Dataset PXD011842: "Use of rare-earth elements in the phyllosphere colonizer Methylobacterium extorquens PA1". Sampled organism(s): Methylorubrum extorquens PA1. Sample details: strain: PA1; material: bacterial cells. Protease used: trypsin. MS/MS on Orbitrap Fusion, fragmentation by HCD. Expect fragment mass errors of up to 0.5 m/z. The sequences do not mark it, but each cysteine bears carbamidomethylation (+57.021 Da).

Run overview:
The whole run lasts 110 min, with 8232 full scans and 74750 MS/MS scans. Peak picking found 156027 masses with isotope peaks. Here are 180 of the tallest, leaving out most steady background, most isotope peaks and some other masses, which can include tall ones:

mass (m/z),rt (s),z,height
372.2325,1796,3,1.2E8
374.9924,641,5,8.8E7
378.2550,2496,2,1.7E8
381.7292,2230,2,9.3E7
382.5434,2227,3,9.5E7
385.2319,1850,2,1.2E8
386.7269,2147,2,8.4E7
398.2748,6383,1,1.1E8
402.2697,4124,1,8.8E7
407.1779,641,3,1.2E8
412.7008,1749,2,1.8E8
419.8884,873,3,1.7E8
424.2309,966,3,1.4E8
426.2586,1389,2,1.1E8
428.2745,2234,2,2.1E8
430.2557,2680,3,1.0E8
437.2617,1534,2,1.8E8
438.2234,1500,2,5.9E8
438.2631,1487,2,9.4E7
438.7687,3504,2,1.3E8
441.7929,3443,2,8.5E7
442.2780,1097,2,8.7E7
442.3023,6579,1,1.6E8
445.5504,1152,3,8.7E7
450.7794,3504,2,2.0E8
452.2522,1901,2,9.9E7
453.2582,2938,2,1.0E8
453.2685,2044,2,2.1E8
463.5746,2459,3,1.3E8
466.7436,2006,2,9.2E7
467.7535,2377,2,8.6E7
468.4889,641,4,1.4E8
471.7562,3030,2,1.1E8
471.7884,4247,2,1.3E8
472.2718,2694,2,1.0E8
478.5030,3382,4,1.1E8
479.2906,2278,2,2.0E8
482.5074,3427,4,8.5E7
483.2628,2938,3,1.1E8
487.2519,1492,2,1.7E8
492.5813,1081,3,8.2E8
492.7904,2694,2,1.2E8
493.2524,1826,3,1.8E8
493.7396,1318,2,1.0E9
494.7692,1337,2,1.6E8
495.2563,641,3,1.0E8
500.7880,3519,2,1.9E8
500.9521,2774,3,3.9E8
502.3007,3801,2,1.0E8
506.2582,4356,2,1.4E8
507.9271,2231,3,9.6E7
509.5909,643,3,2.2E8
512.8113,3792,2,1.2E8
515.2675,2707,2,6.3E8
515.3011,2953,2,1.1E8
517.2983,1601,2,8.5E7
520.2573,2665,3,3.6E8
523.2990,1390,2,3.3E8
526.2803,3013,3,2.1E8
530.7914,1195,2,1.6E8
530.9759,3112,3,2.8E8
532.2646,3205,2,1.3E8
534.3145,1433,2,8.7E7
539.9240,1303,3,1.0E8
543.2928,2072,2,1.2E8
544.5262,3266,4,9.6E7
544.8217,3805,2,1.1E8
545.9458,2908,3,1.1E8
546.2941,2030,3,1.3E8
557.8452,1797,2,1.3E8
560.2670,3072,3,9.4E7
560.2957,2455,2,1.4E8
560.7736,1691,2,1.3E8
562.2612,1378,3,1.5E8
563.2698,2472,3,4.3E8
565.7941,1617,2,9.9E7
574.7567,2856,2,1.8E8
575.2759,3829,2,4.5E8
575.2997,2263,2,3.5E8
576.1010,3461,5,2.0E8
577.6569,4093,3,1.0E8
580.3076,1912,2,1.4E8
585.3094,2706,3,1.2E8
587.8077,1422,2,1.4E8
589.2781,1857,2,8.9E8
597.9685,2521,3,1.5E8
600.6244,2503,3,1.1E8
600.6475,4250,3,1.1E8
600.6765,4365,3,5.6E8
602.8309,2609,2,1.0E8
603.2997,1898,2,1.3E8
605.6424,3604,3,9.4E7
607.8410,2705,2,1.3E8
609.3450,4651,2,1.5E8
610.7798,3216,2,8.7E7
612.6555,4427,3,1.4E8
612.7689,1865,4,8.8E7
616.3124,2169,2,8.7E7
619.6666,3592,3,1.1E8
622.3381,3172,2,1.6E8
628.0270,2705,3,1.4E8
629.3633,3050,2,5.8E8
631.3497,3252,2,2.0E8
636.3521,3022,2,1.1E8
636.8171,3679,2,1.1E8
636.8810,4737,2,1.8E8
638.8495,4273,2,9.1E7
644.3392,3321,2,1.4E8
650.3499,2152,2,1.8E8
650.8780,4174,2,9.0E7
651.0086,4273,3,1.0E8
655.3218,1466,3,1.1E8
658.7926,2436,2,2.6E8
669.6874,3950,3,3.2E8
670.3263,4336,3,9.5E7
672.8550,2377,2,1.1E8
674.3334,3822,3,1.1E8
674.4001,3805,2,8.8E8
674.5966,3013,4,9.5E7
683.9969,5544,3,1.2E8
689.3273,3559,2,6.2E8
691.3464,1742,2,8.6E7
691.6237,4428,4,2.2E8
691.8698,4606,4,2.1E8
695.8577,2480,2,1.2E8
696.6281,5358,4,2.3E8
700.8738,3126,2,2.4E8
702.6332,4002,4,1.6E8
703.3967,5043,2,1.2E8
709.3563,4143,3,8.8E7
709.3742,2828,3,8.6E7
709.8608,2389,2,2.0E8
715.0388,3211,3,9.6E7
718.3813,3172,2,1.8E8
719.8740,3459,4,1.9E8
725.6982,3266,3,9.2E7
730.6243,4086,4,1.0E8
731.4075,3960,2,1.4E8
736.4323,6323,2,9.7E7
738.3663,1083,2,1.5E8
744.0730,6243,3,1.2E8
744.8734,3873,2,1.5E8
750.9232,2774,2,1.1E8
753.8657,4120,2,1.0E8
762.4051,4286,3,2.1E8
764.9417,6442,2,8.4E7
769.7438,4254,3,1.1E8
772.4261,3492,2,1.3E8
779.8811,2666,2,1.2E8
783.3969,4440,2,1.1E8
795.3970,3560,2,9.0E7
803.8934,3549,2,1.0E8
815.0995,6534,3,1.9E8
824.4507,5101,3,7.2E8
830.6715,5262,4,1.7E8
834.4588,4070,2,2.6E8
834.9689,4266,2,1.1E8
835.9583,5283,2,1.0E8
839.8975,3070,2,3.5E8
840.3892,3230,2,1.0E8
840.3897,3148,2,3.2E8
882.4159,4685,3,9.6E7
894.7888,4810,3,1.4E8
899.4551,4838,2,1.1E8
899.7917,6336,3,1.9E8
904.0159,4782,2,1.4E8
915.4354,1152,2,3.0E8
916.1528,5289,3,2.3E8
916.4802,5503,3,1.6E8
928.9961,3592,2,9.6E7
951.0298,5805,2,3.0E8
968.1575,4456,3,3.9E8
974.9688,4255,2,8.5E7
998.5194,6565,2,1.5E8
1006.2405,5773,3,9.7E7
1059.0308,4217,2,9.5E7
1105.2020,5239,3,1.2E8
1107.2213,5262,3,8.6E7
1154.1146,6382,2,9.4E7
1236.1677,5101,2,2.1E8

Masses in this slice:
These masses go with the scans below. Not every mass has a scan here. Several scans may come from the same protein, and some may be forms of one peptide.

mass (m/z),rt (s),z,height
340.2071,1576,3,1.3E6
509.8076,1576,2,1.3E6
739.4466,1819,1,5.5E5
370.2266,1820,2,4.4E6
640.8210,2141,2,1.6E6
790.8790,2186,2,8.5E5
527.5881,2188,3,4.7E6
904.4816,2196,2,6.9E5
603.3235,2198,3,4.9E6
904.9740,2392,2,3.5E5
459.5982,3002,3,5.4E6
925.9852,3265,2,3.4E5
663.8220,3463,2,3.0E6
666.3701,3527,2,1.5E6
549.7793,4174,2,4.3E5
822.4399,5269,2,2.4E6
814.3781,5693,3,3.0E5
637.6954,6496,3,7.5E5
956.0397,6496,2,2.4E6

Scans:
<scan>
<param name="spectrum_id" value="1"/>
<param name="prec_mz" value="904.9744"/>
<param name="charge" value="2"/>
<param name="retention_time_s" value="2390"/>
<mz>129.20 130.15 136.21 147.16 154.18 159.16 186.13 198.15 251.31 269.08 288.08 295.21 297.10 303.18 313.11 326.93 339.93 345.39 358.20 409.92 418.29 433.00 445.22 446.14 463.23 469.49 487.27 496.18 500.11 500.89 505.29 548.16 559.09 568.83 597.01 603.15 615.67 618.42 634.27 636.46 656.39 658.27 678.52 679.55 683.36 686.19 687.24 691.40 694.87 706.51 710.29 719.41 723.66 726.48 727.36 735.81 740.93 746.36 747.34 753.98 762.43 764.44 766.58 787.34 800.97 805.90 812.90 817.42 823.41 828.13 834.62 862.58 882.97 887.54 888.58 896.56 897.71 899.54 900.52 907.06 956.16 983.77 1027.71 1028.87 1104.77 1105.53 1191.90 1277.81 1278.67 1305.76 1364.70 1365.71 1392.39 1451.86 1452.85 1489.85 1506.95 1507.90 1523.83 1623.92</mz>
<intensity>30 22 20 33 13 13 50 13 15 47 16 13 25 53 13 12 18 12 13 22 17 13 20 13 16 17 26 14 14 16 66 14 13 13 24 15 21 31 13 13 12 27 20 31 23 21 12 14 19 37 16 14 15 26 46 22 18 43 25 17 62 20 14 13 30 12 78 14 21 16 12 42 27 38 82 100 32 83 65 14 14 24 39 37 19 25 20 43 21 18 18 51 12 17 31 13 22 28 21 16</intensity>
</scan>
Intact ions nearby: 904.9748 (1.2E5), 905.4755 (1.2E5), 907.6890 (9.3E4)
Peptide call: GQTASSSYKPALLSN(deam)GVK (0.99)
Peaks accounted for: y9+ = 899.54 | y16++ = 812.90 | y5+ = 505.29 | y3+ = 303.18 | b2+ = 186.13 | b3-H2O+ = 269.08 | y12+ = 1277.81 | y10+ = 1027.71 | y1+ = 147.16 | y6+ = 618.42 | y1-H2O+ = 129.20 | y5-H2O+ = 487.27 | y14++ = 726.48 | y12+ isotope = 1278.67 | b8-H2O+ = 764.44 | imm. Y = 136.21 | b5+ = 445.22 | y13+ = 1364.70 | y4+ = 418.29 | y14+ = 1451.86 | y16+ = 1623.92 | b4+ = 358.20 | b15-NH3+ = 1489.85

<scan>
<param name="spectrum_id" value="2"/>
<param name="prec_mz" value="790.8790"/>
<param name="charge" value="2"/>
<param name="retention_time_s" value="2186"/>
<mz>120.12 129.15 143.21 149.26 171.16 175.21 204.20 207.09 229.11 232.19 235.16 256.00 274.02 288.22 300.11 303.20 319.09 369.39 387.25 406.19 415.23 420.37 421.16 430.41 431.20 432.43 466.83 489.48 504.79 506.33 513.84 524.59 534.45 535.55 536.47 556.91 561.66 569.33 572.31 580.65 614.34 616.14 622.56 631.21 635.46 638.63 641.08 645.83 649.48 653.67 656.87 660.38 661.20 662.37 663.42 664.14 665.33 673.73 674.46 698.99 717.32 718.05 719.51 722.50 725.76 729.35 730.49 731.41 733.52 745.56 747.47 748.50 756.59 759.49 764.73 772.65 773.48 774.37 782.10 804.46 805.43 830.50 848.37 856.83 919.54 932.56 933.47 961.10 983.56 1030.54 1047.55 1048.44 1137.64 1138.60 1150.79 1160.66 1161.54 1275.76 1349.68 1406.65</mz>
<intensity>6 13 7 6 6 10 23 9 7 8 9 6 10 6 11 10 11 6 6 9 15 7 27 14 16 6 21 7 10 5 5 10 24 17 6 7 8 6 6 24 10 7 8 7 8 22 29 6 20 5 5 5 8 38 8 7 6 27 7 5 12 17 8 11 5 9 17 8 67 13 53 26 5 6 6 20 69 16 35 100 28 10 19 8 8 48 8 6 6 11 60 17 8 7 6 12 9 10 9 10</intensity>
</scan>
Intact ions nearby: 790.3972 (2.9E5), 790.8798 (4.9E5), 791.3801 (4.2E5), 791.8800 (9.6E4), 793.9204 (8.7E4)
Peptide call: FSADLDKAAGACAAGR (0.99)
Peaks accounted for: y9+ = 804.46 | y8+ = 733.52 | y11+ = 1047.55 | y10+ = 932.56 | y7+ = 662.37 | precursor-H2O++ = 782.10 | y9+ isotope = 805.43 | b4+ = 421.16 | y5+ or b5+ = 534.45 | y13++ = 638.63 | y10++ = 466.83 | b6+ = 649.48 | b8+ = 848.37 | y11+ isotope = 1048.44 | y12+ = 1160.66 | y15++ = 717.32 | b11-NH3+ or y11-NH3+ = 1030.54 | y1+ = 175.21 | y11++ or b11++ = 524.59 | b8-H2O+ = 830.50 | y3+ = 303.20 | y13+ = 1275.76 | b15+ = 1406.65 | b14+ = 1349.68 | b2+ = 235.16 | y12+ isotope = 1161.54 | a2+ = 207.09 | y10+ isotope = 933.47 | y2+ = 232.19 | b9+ = 919.54 | y7+ isotope = 663.42 | b7-H2O+ = 759.49 | b3-H2O+ = 288.22 | a5+ = 506.33

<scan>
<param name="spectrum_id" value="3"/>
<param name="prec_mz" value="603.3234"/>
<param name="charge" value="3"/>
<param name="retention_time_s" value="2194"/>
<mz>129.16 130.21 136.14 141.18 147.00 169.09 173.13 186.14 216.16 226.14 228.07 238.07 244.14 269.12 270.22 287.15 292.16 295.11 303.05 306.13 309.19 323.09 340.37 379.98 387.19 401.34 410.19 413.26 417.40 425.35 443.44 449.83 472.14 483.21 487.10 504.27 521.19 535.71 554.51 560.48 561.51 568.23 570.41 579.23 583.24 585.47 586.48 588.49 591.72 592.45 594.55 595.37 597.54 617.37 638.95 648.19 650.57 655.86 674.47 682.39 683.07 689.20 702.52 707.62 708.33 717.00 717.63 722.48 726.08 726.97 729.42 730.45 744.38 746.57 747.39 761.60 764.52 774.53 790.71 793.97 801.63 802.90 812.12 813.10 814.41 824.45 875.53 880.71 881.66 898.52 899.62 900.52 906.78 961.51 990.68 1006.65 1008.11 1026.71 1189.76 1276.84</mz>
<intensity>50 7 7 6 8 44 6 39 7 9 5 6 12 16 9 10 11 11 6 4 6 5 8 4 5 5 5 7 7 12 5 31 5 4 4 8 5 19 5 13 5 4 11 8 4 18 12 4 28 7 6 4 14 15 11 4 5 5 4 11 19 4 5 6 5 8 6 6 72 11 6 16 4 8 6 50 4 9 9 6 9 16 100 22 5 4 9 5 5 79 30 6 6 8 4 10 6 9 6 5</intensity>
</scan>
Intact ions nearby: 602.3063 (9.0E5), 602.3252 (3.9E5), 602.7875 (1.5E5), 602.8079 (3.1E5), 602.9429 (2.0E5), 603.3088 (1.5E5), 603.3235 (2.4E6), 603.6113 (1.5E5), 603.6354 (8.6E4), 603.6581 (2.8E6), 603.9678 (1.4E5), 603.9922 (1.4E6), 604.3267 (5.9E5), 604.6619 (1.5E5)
Compared with scan 1, this peptide measures about 0.99 Da lighter. Shared peaks include that scan's b2+, y1+ and y14++.
Peptide call: GQTASSSYKPALLSNGVK (0.99)
Peaks accounted for: y16++ = 812.12 | y9+ = 898.52 | y14++ = 726.08 | y15++ = 761.60 | y1-H2O+ = 129.16 | b2-NH3+ = 169.09 | b2+ = 186.14 | y9++ = 449.83 | y9+ isotope = 899.62 | b3-H2O+ = 269.12 | y7+ = 730.45 | y16-H2O++ = 802.90 | y6+ = 617.37 | precursor-H2O+++ = 597.54 | y13++ = 682.39 | y12++ = 638.95 | b3+ = 287.15 | y8+ = 801.63 | y10+ = 1026.71 | y5+ or b10++ = 504.27 | y1+ = 147.00 | y14-H2O++ = 717.00 | imm. Y = 136.14 | y4+ = 417.40 | y11+ = 1189.76 | y12+ = 1276.84

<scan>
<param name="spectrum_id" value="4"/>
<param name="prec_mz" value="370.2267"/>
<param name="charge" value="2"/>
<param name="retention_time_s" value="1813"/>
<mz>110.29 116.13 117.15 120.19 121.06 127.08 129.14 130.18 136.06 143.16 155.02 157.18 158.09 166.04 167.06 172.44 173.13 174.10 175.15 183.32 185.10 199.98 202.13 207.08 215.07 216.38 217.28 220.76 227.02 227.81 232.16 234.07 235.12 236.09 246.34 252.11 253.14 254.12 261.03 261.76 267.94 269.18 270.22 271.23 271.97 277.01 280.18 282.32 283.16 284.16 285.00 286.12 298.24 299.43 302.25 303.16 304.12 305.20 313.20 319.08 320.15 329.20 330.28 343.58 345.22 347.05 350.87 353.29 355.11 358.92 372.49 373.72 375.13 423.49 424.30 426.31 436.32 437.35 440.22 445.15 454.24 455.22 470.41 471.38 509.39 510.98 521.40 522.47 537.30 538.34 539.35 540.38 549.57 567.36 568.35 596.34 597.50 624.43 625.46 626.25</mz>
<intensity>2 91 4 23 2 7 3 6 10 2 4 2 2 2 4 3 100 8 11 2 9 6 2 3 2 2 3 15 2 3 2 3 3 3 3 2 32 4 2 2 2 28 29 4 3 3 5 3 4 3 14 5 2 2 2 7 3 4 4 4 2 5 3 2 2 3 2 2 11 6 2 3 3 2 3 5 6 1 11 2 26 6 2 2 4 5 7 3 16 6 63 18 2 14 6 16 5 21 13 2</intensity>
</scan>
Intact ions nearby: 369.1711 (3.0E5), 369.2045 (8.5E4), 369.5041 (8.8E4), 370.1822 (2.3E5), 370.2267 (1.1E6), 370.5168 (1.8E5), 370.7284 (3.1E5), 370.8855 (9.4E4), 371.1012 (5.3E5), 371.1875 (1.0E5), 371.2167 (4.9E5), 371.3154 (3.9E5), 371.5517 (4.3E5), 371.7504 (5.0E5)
Peptide call: LRPSIGP (0.95)
Peaks accounted for: y2+ = 173.13 | y1+ = 116.13 | a5+ = 539.35 | b2-NH3+ = 253.14 | b2+ = 270.22 | y3-NH3+ = 269.18 | b4+ = 454.24 | b6+ = 624.43 | b5+ = 567.36 | b5+ isotope = 568.35 | b4-H2O+ = 436.32 | b4+ isotope = 455.22

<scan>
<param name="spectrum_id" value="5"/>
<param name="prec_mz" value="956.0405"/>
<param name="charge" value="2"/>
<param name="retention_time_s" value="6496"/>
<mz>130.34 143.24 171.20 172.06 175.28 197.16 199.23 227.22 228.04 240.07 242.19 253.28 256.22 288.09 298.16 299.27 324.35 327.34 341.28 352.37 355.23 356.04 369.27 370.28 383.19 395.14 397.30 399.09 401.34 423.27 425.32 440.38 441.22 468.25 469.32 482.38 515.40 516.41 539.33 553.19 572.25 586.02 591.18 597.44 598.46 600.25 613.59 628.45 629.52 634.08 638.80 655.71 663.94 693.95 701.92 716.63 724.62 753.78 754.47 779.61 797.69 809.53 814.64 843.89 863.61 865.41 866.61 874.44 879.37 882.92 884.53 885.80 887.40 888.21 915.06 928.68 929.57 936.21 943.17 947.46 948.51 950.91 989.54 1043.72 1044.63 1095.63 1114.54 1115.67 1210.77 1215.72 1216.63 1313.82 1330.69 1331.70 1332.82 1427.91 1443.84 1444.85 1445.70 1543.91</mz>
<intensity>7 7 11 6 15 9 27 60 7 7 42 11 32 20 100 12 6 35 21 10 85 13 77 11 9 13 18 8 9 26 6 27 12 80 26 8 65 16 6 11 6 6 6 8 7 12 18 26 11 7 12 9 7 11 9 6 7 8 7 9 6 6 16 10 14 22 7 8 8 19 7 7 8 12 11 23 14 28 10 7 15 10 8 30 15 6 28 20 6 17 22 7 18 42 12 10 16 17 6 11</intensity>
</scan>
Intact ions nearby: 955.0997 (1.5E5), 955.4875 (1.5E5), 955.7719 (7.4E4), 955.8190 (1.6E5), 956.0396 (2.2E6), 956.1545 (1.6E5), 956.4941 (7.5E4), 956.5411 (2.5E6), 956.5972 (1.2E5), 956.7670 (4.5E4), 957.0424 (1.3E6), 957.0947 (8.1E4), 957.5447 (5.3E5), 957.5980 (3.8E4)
Peptide call: LLAAVIDTADNWINILR (0.99)
Peaks accounted for: b3+ = 298.16 | b5+ = 468.25 | b4+ = 369.27 | y4+ = 515.40 | b2+ = 227.22 | y8+ = 1043.72 | y9+ = 1114.54 | a5+ = 440.38 | a2+ = 199.23 | b5+ isotope = 469.32 | y5+ = 628.45 | y7+ = 928.68 | a4+ = 341.28 | y2+ = 288.09 | y9+ isotope = 1115.67 | y11+ = 1330.69 | y12+ isotope = 1444.85 | y10+ = 1215.72 | y12+ = 1443.84 | y4+ isotope = 516.41 | y6+ = 814.64 | y8+ isotope = 1044.63 | y1+ = 175.28 | y7+ isotope = 929.57 | b4+ isotope = 370.28 | y5+ isotope = 629.52 | y3+ = 401.34 | b8-H2O+ = 779.61 | y11-NH3+ = 1313.82

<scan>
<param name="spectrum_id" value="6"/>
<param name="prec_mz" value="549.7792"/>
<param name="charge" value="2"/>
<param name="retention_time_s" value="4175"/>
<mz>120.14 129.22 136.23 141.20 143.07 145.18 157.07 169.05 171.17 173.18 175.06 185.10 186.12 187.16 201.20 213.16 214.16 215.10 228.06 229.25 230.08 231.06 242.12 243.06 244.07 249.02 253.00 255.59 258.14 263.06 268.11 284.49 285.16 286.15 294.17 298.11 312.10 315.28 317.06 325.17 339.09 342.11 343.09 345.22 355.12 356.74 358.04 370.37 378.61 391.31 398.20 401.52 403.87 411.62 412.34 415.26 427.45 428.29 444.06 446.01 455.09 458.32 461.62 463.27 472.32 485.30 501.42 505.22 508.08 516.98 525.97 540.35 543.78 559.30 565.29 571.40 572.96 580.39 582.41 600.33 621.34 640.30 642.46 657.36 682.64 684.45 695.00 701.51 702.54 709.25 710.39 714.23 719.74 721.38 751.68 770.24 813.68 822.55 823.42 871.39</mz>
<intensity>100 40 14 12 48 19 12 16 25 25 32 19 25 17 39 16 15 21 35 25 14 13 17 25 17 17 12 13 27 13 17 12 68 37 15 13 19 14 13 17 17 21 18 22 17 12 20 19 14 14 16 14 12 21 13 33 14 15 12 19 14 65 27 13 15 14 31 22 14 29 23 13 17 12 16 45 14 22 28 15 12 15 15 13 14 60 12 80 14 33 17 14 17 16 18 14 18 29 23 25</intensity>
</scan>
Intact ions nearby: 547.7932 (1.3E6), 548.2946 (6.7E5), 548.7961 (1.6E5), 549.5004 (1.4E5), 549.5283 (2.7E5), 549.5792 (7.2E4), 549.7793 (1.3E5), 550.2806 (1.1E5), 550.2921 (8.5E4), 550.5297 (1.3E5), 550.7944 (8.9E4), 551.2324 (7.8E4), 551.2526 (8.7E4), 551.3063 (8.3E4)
Peptide call: unidentified

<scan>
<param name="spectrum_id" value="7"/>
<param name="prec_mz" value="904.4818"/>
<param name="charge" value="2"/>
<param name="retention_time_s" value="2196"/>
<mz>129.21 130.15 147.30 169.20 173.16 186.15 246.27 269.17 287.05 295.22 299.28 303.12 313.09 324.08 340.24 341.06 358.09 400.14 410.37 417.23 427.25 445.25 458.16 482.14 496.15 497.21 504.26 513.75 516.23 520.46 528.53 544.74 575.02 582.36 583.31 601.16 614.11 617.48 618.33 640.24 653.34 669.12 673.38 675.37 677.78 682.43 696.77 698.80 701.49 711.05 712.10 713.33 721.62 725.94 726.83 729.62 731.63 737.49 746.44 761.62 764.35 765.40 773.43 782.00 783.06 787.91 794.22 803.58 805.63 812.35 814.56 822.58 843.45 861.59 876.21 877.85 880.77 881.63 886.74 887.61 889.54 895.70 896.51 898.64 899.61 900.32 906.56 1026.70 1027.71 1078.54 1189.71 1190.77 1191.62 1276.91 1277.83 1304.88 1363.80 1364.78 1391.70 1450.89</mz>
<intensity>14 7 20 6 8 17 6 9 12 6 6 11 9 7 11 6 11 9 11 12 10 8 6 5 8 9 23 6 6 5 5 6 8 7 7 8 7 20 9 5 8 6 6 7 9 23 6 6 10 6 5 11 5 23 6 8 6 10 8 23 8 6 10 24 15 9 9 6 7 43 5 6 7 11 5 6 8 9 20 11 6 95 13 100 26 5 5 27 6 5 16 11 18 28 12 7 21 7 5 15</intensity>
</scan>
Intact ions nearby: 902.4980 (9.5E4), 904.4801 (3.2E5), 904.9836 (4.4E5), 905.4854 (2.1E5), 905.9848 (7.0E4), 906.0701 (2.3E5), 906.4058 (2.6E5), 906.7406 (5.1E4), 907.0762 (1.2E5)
The same neutral mass as scan 3, in a different charge state and at about the same time. Shared peaks include scan 3's y9+, y10+, y11+, y12+, y13++, y14++, y15++ and y16++.
Peptide call: GQTASSSYKPALLSNGVK (0.99)
Peaks accounted for: y9+ = 898.64 | precursor-H2O++ = 895.70 | y16++ = 812.35 | y12+ = 1276.91 | y10+ = 1026.70 | y9+ isotope = 899.61 | y13++ = 682.43 | y5+ or a6+ = 504.26 | y15++ = 761.62 | y14++ = 725.94 | y13+ = 1363.80 | y1+ = 147.30 | y6+ = 617.48 | b12+ = 1191.62 | b2+ = 186.15 | y11+ = 1189.71 | y14+ = 1450.89 | y1-H2O+ = 129.21 | y4+ or a5+ = 417.23 | b3+ = 287.05 | y12+ isotope = 1277.83 | y3+ = 303.12 | y11+ isotope = 1190.77 | b4+ = 358.09 | b4-H2O+ = 340.24 | b5-H2O+ = 427.25 | y6+ isotope = 618.33 | b3-H2O+ = 269.17 | y9-NH3+ = 881.63 | b8-H2O+ = 764.35 | b7-H2O+ = 601.16 | b5+ = 445.25 | b13+ = 1304.88 | y13+ isotope = 1364.78 | y10+ isotope = 1027.71 | b2-NH3+ = 169.20 | y2+ = 246.27 | b14+ = 1391.70 | y17++ = 876.21 | b11+ = 1078.54

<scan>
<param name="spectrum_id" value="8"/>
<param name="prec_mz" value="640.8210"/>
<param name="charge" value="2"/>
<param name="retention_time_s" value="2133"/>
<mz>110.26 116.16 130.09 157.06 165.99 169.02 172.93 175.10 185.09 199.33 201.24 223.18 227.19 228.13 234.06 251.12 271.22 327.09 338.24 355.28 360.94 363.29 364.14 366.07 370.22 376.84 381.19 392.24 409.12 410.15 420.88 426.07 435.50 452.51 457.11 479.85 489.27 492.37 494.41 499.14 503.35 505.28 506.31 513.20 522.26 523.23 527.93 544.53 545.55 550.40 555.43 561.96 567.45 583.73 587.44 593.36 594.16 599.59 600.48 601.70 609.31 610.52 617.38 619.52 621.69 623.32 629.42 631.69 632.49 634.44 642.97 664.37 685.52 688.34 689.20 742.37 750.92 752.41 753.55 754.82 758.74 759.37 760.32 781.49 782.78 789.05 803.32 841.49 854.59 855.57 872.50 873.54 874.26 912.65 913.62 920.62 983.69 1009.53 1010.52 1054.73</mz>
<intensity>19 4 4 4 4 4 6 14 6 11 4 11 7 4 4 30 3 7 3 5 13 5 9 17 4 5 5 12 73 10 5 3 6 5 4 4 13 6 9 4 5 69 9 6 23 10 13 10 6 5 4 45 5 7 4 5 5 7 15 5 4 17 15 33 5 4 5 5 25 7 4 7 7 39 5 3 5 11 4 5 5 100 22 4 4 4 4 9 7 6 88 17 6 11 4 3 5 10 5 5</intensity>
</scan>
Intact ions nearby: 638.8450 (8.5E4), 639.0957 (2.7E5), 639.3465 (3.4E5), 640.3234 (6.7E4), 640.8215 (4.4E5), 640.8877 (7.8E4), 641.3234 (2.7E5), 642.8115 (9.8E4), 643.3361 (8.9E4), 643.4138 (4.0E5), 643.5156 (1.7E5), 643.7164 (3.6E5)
Peptide call: (carb)-DLHLAAQQGER (0.80); alternatively something else (0.20)
Peaks accounted for: y7+ = 759.37 | y8+ = 872.50 | b3+ = 409.12 | y9++ = 505.28 | y10++ = 561.96 | y6+ = 688.34 | b4+ = 522.26 | y7+ isotope = 760.32 | imm. H = 110.26 | y8+ isotope = 873.54 | y5+ = 617.38 | y1+ = 175.10 | y4+ = 489.27 | y9+ = 1009.53 | b4+ isotope = 523.23 | b3+ isotope = 410.15 | b6+ = 664.37 | a3+ = 381.19 | y6+ isotope = 689.20 | y9+ isotope = 1010.52 | b5+ = 593.36 | y1-H2O+ = 157.06 | y7-NH3+ = 742.37

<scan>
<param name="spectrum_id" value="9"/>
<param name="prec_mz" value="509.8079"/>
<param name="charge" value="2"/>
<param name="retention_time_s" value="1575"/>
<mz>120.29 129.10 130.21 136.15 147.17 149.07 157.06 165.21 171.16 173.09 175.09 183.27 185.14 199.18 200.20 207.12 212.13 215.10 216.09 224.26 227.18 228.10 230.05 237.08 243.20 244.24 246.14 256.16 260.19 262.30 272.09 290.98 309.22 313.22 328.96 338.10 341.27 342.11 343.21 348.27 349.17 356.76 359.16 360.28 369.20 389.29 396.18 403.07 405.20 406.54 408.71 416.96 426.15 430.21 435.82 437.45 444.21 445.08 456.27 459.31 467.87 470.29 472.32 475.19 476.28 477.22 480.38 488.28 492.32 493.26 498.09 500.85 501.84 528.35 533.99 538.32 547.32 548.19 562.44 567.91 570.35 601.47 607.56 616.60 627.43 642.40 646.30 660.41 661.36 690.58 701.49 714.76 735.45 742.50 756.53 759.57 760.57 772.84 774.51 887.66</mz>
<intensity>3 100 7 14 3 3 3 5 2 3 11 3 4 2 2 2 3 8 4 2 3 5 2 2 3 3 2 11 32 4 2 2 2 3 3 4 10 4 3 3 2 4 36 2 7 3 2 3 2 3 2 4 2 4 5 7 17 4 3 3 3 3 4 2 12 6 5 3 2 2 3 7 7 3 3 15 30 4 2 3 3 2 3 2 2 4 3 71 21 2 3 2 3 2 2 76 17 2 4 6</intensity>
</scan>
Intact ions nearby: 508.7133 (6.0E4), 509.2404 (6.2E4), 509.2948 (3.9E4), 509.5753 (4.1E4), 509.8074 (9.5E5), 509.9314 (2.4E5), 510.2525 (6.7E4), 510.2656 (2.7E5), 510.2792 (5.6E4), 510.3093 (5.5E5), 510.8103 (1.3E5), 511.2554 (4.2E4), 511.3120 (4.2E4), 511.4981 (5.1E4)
Peptide call: MKVIASTLR (0.99)
Peaks accounted for: y7+ = 759.57 | y6+ = 660.41 | b3+ = 359.16 | b2+ = 260.19 | y5+ = 547.32 | y6+ isotope = 661.36 | y7+ isotope = 760.57 | y8++ or a4+ = 444.21 | y4+ = 476.28 | y1+ = 175.09 | b3-H2O+ = 341.27 | y8+ = 887.66 | b4+ = 472.32 | y6-H2O+ = 642.40 | y5+ isotope = 548.19 | b2-NH3+ = 243.20 | y4-NH3+ = 459.31 | y3+ = 389.29 | y7-NH3+ = 742.50 | b3+ isotope = 360.28

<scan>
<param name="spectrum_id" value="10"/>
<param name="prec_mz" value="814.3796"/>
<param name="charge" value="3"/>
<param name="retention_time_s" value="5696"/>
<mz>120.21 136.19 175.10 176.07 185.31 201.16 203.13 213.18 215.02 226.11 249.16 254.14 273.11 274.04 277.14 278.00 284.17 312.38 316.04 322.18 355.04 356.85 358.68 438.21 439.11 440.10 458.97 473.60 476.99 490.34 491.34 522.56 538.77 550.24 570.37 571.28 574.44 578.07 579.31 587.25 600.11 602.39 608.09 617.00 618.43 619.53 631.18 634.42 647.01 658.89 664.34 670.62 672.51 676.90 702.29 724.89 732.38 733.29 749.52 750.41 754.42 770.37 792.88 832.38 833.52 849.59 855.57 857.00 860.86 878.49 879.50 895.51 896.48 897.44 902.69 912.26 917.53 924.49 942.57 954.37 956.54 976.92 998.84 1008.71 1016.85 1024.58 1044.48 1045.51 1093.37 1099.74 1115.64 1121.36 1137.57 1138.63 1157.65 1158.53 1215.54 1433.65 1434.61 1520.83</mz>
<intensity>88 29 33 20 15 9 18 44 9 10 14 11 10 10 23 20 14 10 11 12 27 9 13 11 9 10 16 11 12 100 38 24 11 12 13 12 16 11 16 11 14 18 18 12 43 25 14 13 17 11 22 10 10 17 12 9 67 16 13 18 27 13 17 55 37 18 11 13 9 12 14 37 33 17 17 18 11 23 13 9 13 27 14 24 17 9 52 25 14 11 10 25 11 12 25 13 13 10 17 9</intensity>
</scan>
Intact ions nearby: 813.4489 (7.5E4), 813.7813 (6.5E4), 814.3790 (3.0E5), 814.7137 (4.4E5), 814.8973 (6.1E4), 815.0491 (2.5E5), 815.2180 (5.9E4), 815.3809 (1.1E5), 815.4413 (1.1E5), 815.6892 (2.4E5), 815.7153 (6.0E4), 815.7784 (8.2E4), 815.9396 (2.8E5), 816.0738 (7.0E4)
Peptide call: (carb)-AMREDDAPDLFEIYNQPAFR (0.30); alternatively something else (0.70)
Peaks accounted for: y4+ = 490.34 | imm. F = 120.21 | y6+ = 732.38 | b7+ = 832.38 | b9+ = 1044.48 | y5+ = 618.43 | y4+ isotope = 491.34 | y7+ = 895.51 | b7+ isotope = 833.52 | y1+ = 175.10 | imm. Y = 136.19 | b9+ isotope = 1045.51 | y8+ = 1008.71 | y6+ isotope = 733.29 | b10++ = 579.31 | y7-NH3+ = 878.49 | y2+ = 322.18 | y9+ = 1137.57 | b14++ = 855.57 | b12+ = 1433.65

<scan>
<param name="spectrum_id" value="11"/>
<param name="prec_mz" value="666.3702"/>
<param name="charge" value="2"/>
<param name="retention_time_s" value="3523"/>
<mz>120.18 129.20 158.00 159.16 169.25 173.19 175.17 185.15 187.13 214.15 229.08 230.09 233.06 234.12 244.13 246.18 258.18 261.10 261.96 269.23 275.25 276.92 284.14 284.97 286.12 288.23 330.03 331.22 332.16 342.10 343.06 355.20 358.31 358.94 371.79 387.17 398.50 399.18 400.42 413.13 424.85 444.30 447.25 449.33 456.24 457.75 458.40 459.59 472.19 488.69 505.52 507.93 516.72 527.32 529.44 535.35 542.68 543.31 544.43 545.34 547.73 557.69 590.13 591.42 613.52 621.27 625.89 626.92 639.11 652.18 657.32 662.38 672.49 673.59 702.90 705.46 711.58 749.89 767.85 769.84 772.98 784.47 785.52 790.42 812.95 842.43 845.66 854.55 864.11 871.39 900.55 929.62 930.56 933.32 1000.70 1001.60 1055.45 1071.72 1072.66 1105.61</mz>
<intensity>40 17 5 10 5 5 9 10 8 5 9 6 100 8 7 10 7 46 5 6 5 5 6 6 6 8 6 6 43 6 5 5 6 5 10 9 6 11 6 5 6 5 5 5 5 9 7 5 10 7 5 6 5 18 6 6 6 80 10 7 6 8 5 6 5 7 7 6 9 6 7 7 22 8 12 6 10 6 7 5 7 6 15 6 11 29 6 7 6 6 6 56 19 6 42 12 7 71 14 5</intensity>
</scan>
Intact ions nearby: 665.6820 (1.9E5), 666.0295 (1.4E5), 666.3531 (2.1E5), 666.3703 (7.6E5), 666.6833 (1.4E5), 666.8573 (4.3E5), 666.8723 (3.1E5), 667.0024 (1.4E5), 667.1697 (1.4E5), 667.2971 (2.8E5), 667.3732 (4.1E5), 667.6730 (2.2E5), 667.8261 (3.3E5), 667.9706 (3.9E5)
Peptide call: FIAASGLEPGTLR (0.99)
Peaks accounted for: a2+ = 233.06 | y5+ = 543.31 | y11+ = 1071.72 | y9+ = 929.62 | b2+ = 261.10 | b3+ = 332.16 | y10+ = 1000.70 | y8+ = 842.43 | y6+ = 672.49 | y9+ isotope = 930.56 | y11-H2O++ = 527.32 | y7+ = 785.52 | y11+ isotope = 1072.66 | y10+ isotope = 1001.60 | y5+ isotope = 544.43 | b5-H2O+ = 472.19 | y1+ = 175.17 | y6+ isotope = 673.59 | y2+ = 288.23 | b6-H2O+ = 529.44

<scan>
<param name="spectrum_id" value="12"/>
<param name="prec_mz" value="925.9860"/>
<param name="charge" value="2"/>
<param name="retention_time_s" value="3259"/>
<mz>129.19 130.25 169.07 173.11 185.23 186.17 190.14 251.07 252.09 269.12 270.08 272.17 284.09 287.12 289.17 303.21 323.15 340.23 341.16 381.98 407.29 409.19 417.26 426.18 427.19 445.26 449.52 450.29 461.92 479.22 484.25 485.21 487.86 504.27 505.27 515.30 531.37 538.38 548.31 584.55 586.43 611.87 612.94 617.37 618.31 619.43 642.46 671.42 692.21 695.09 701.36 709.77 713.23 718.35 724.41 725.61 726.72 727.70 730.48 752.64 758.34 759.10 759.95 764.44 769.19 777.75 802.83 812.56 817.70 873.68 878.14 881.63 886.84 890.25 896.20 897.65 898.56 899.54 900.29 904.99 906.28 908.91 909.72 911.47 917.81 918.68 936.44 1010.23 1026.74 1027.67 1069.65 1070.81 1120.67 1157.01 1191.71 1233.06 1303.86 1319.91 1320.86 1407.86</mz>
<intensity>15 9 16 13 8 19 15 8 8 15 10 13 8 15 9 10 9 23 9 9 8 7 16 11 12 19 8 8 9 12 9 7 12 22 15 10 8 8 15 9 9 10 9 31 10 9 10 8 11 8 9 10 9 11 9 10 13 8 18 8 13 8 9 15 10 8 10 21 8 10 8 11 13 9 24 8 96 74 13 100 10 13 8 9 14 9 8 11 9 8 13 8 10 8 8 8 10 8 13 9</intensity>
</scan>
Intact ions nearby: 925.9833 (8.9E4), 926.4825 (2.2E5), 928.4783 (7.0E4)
Against scan 7, the neutral mass is about 43.01 Da heavier. Shared peaks include scan 7's b2+, b3+, b5+, y3+, y6+ and y9+. Moved by the same mass, divided by the ion's charge: scan 7's y10+ to 1069.65, y17++ to 897.65.
Peptide call: GQTASSSYK(carb)PALLSNGVK (0.90)
Peaks accounted for: y9+ = 898.56 | y6+ = 617.37 | b4-H2O+ = 340.23 | y5+ = 504.27 | b2+ = 186.17 | b5+ = 445.26 | y7+ = 730.48 | b2-NH3+ = 169.07 | y4+ = 417.26 | y1-H2O+ = 129.19 | b3+ = 287.12 | b3-H2O+ = 269.12 | y10+ = 1069.65 | b5-H2O+ = 427.19 | b6-NH3+ = 515.30 | y6+ isotope = 618.31 | y3+ = 303.21 | y10+ isotope = 1070.81 | y17++ = 897.65 | y13-H2O++ = 695.09 | b9-NH3+ = 936.44

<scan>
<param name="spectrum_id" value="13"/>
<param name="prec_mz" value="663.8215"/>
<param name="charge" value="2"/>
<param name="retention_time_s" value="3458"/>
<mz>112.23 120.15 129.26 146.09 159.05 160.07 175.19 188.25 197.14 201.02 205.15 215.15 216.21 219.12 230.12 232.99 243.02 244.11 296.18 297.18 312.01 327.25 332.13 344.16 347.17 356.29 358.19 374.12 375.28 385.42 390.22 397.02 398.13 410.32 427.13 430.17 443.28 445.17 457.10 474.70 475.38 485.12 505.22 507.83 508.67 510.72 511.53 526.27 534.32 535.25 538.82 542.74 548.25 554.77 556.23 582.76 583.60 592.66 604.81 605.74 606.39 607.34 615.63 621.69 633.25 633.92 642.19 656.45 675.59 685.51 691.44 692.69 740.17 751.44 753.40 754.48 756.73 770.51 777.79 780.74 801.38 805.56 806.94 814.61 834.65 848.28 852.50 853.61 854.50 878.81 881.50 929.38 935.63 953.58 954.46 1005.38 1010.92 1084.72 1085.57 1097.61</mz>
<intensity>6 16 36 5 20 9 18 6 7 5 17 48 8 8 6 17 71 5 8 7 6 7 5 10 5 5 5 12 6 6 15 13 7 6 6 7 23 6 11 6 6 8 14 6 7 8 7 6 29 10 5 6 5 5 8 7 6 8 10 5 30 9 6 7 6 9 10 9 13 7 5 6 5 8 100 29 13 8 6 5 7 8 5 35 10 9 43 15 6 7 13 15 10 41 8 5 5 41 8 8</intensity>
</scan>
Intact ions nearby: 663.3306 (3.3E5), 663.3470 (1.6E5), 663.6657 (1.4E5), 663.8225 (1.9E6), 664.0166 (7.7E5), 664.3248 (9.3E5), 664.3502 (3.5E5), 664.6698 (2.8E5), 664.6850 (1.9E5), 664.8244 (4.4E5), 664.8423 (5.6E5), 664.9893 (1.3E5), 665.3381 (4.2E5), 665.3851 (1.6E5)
Peptide call: IEMTVFTDNTR (0.99)
Peaks accounted for: y6+ = 753.40 | b2+ = 243.02 | a2+ = 215.15 | y7+ = 852.50 | y9+ = 1084.72 | y8+ = 953.58 | y5+ = 606.39 | y6+ isotope = 754.48 | y1+ = 175.19 | imm. F = 120.15 | y7+ isotope = 853.61 | y3+ = 390.22 | y4+ = 505.22 | b3+ = 374.12 | y5+ isotope = 607.34 | y9+ isotope = 1085.57 | y8+ isotope = 954.46 | b4+ = 475.38 | b3-H2O+ = 356.29

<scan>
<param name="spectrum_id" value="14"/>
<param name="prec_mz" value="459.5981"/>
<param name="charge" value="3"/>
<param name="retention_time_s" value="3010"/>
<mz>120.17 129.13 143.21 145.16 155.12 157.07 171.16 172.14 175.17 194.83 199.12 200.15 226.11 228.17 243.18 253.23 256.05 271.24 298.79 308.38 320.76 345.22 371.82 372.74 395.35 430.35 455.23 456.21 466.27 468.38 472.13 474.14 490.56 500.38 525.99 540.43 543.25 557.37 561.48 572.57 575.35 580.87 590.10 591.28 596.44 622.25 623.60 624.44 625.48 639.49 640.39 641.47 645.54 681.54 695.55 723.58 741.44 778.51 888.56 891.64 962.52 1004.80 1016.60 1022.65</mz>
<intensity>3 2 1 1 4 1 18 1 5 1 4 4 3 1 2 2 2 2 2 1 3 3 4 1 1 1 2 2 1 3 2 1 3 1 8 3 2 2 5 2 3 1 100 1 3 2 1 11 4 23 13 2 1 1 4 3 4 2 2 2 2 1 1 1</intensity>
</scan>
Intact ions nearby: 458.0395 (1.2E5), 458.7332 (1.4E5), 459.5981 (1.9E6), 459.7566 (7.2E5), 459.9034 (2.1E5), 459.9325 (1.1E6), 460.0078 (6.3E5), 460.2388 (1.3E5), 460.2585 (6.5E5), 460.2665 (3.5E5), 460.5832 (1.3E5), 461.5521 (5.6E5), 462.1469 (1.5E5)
Peptide call: VVGAAALRPFYGR (0.99)
Peaks accounted for: y11++ = 590.10 | y5+ or y12++ = 639.49 | a2+ = 171.16 | y9++ = 525.99 | y1+ = 175.17 | y10++ = 561.48 | b2+ = 199.12 | y8++ = 490.56 | imm. F = 120.17 | y8-NH3+ = 962.52 | b3+ = 256.05

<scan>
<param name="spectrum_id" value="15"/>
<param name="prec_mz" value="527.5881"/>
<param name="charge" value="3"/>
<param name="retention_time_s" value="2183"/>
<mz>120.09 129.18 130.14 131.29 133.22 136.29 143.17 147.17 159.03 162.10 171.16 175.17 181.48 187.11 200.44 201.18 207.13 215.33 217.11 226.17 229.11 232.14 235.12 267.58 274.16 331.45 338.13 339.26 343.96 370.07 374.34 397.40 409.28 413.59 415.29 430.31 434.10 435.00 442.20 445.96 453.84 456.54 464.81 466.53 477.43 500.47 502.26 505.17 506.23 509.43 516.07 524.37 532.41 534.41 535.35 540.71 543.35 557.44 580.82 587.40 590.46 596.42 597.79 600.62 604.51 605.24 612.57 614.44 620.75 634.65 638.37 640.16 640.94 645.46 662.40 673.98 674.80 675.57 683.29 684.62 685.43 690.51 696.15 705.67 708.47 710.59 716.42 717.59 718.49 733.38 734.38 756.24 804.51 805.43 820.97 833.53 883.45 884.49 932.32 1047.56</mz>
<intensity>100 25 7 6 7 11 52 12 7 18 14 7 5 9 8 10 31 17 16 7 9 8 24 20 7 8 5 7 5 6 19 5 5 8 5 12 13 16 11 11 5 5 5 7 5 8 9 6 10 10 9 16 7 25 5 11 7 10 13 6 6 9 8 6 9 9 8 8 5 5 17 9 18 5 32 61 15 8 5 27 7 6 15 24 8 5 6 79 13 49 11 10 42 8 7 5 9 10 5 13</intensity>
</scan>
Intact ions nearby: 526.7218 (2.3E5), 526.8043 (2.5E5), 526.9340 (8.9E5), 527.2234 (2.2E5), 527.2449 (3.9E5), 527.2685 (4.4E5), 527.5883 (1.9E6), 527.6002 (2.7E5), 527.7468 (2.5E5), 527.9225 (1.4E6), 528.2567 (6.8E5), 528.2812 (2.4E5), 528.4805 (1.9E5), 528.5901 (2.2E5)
The same neutral mass as scan 2, in a different charge state and at about the same time. The peaks in common include that scan's b2+, y1+, y7+, y8+, y9+, y13++ and y15++.
Peptide call: FSADLDKAAGACAAGR (0.99)
Peaks accounted for: imm. F = 120.09 | y15++ = 717.59 | y14++ = 673.98 | y8+ = 733.38 | y9+ = 804.51 | y7+ = 662.40 | a2+ = 207.13 | b5+ or y5+ = 534.41 | b2+ = 235.12 | y4+ = 374.34 | y13++ = 638.37 | y11++ or b11++ = 524.37 | y12++ = 580.82 | y11+ or b11+ = 1047.56 | y8+ isotope = 734.38 | y6+ = 605.24 | b12++ = 604.51 | b13++ = 640.16 | y9+ isotope = 805.43 | y1+ = 175.17 | y6-H2O+ = 587.40 | y8-NH3+ = 716.42

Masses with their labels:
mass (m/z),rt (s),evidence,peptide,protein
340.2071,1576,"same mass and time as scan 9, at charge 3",MKVIASTLR,efp
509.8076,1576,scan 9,MKVIASTLR,efp
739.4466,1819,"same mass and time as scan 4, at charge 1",LRPSIGP,GNAT family N-acetyltransferase (A0A1S1P2S8)
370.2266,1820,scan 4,LRPSIGP,GNAT family N-acetyltransferase (A0A1S1P2S8)
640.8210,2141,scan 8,(carb)-DLHLAAQQGER (uncertain),"GNAT family N-acetyltransferase (A0A1S1P2S8), if the peptide is right"
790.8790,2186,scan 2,FSADLDKAAGACAAGR,Lipoprotein (A0AAX3W8Y5)
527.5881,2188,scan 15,FSADLDKAAGACAAGR,Lipoprotein (A0AAX3W8Y5)
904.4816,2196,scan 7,GQTASSSYKPALLSNGVK,efp
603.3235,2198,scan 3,GQTASSSYKPALLSNGVK,efp
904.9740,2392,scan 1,GQTASSSYKPALLSN(deam)GVK,efp
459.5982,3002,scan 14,VVGAAALRPFYGR,GNAT family N-acetyltransferase (A0A1S1P2S8)
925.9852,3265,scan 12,GQTASSSYK(carb)PALLSNGVK,efp
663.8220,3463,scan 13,IEMTVFTDNTR,GNAT family N-acetyltransferase (A0A1S1P2S8)
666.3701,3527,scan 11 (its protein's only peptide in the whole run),FIAASGLEPGTLR,Uncharacterized protein (A0A1S1P2C1) (rests on one peptide)
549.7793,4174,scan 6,unknown,-
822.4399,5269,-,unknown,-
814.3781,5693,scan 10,(carb)-AMREDDAPDLFEIYNQPAFR (only a guess),"GNAT family N-acetyltransferase (A0A1S1P2S8), if the peptide is right"
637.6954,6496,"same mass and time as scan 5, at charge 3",LLAAVIDTADNWINILR,GNAT family N-acetyltransferase (A0A1S1P2S8)
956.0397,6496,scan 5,LLAAVIDTADNWINILR,GNAT family N-acetyltransferase (A0A1S1P2S8)

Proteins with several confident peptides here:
- Scans 1, 3, 7, 9 and 12: 2 peptides of Elongation factor P (efp, B7KT38, Methylorubrum extorquens). These scans cover residues 1-9 and 143-160 of its 188 residues.
- Scans 4, 5, 13 and 14: 4 peptides of GNAT family N-acetyltransferase (BK022_22995, A0A1S1P2S8, Methylorubrum extorquens). These scans cover residues 62-74, 98-125 and 160-166 of its 166 residues. Scans 8 and 10 may belong here too.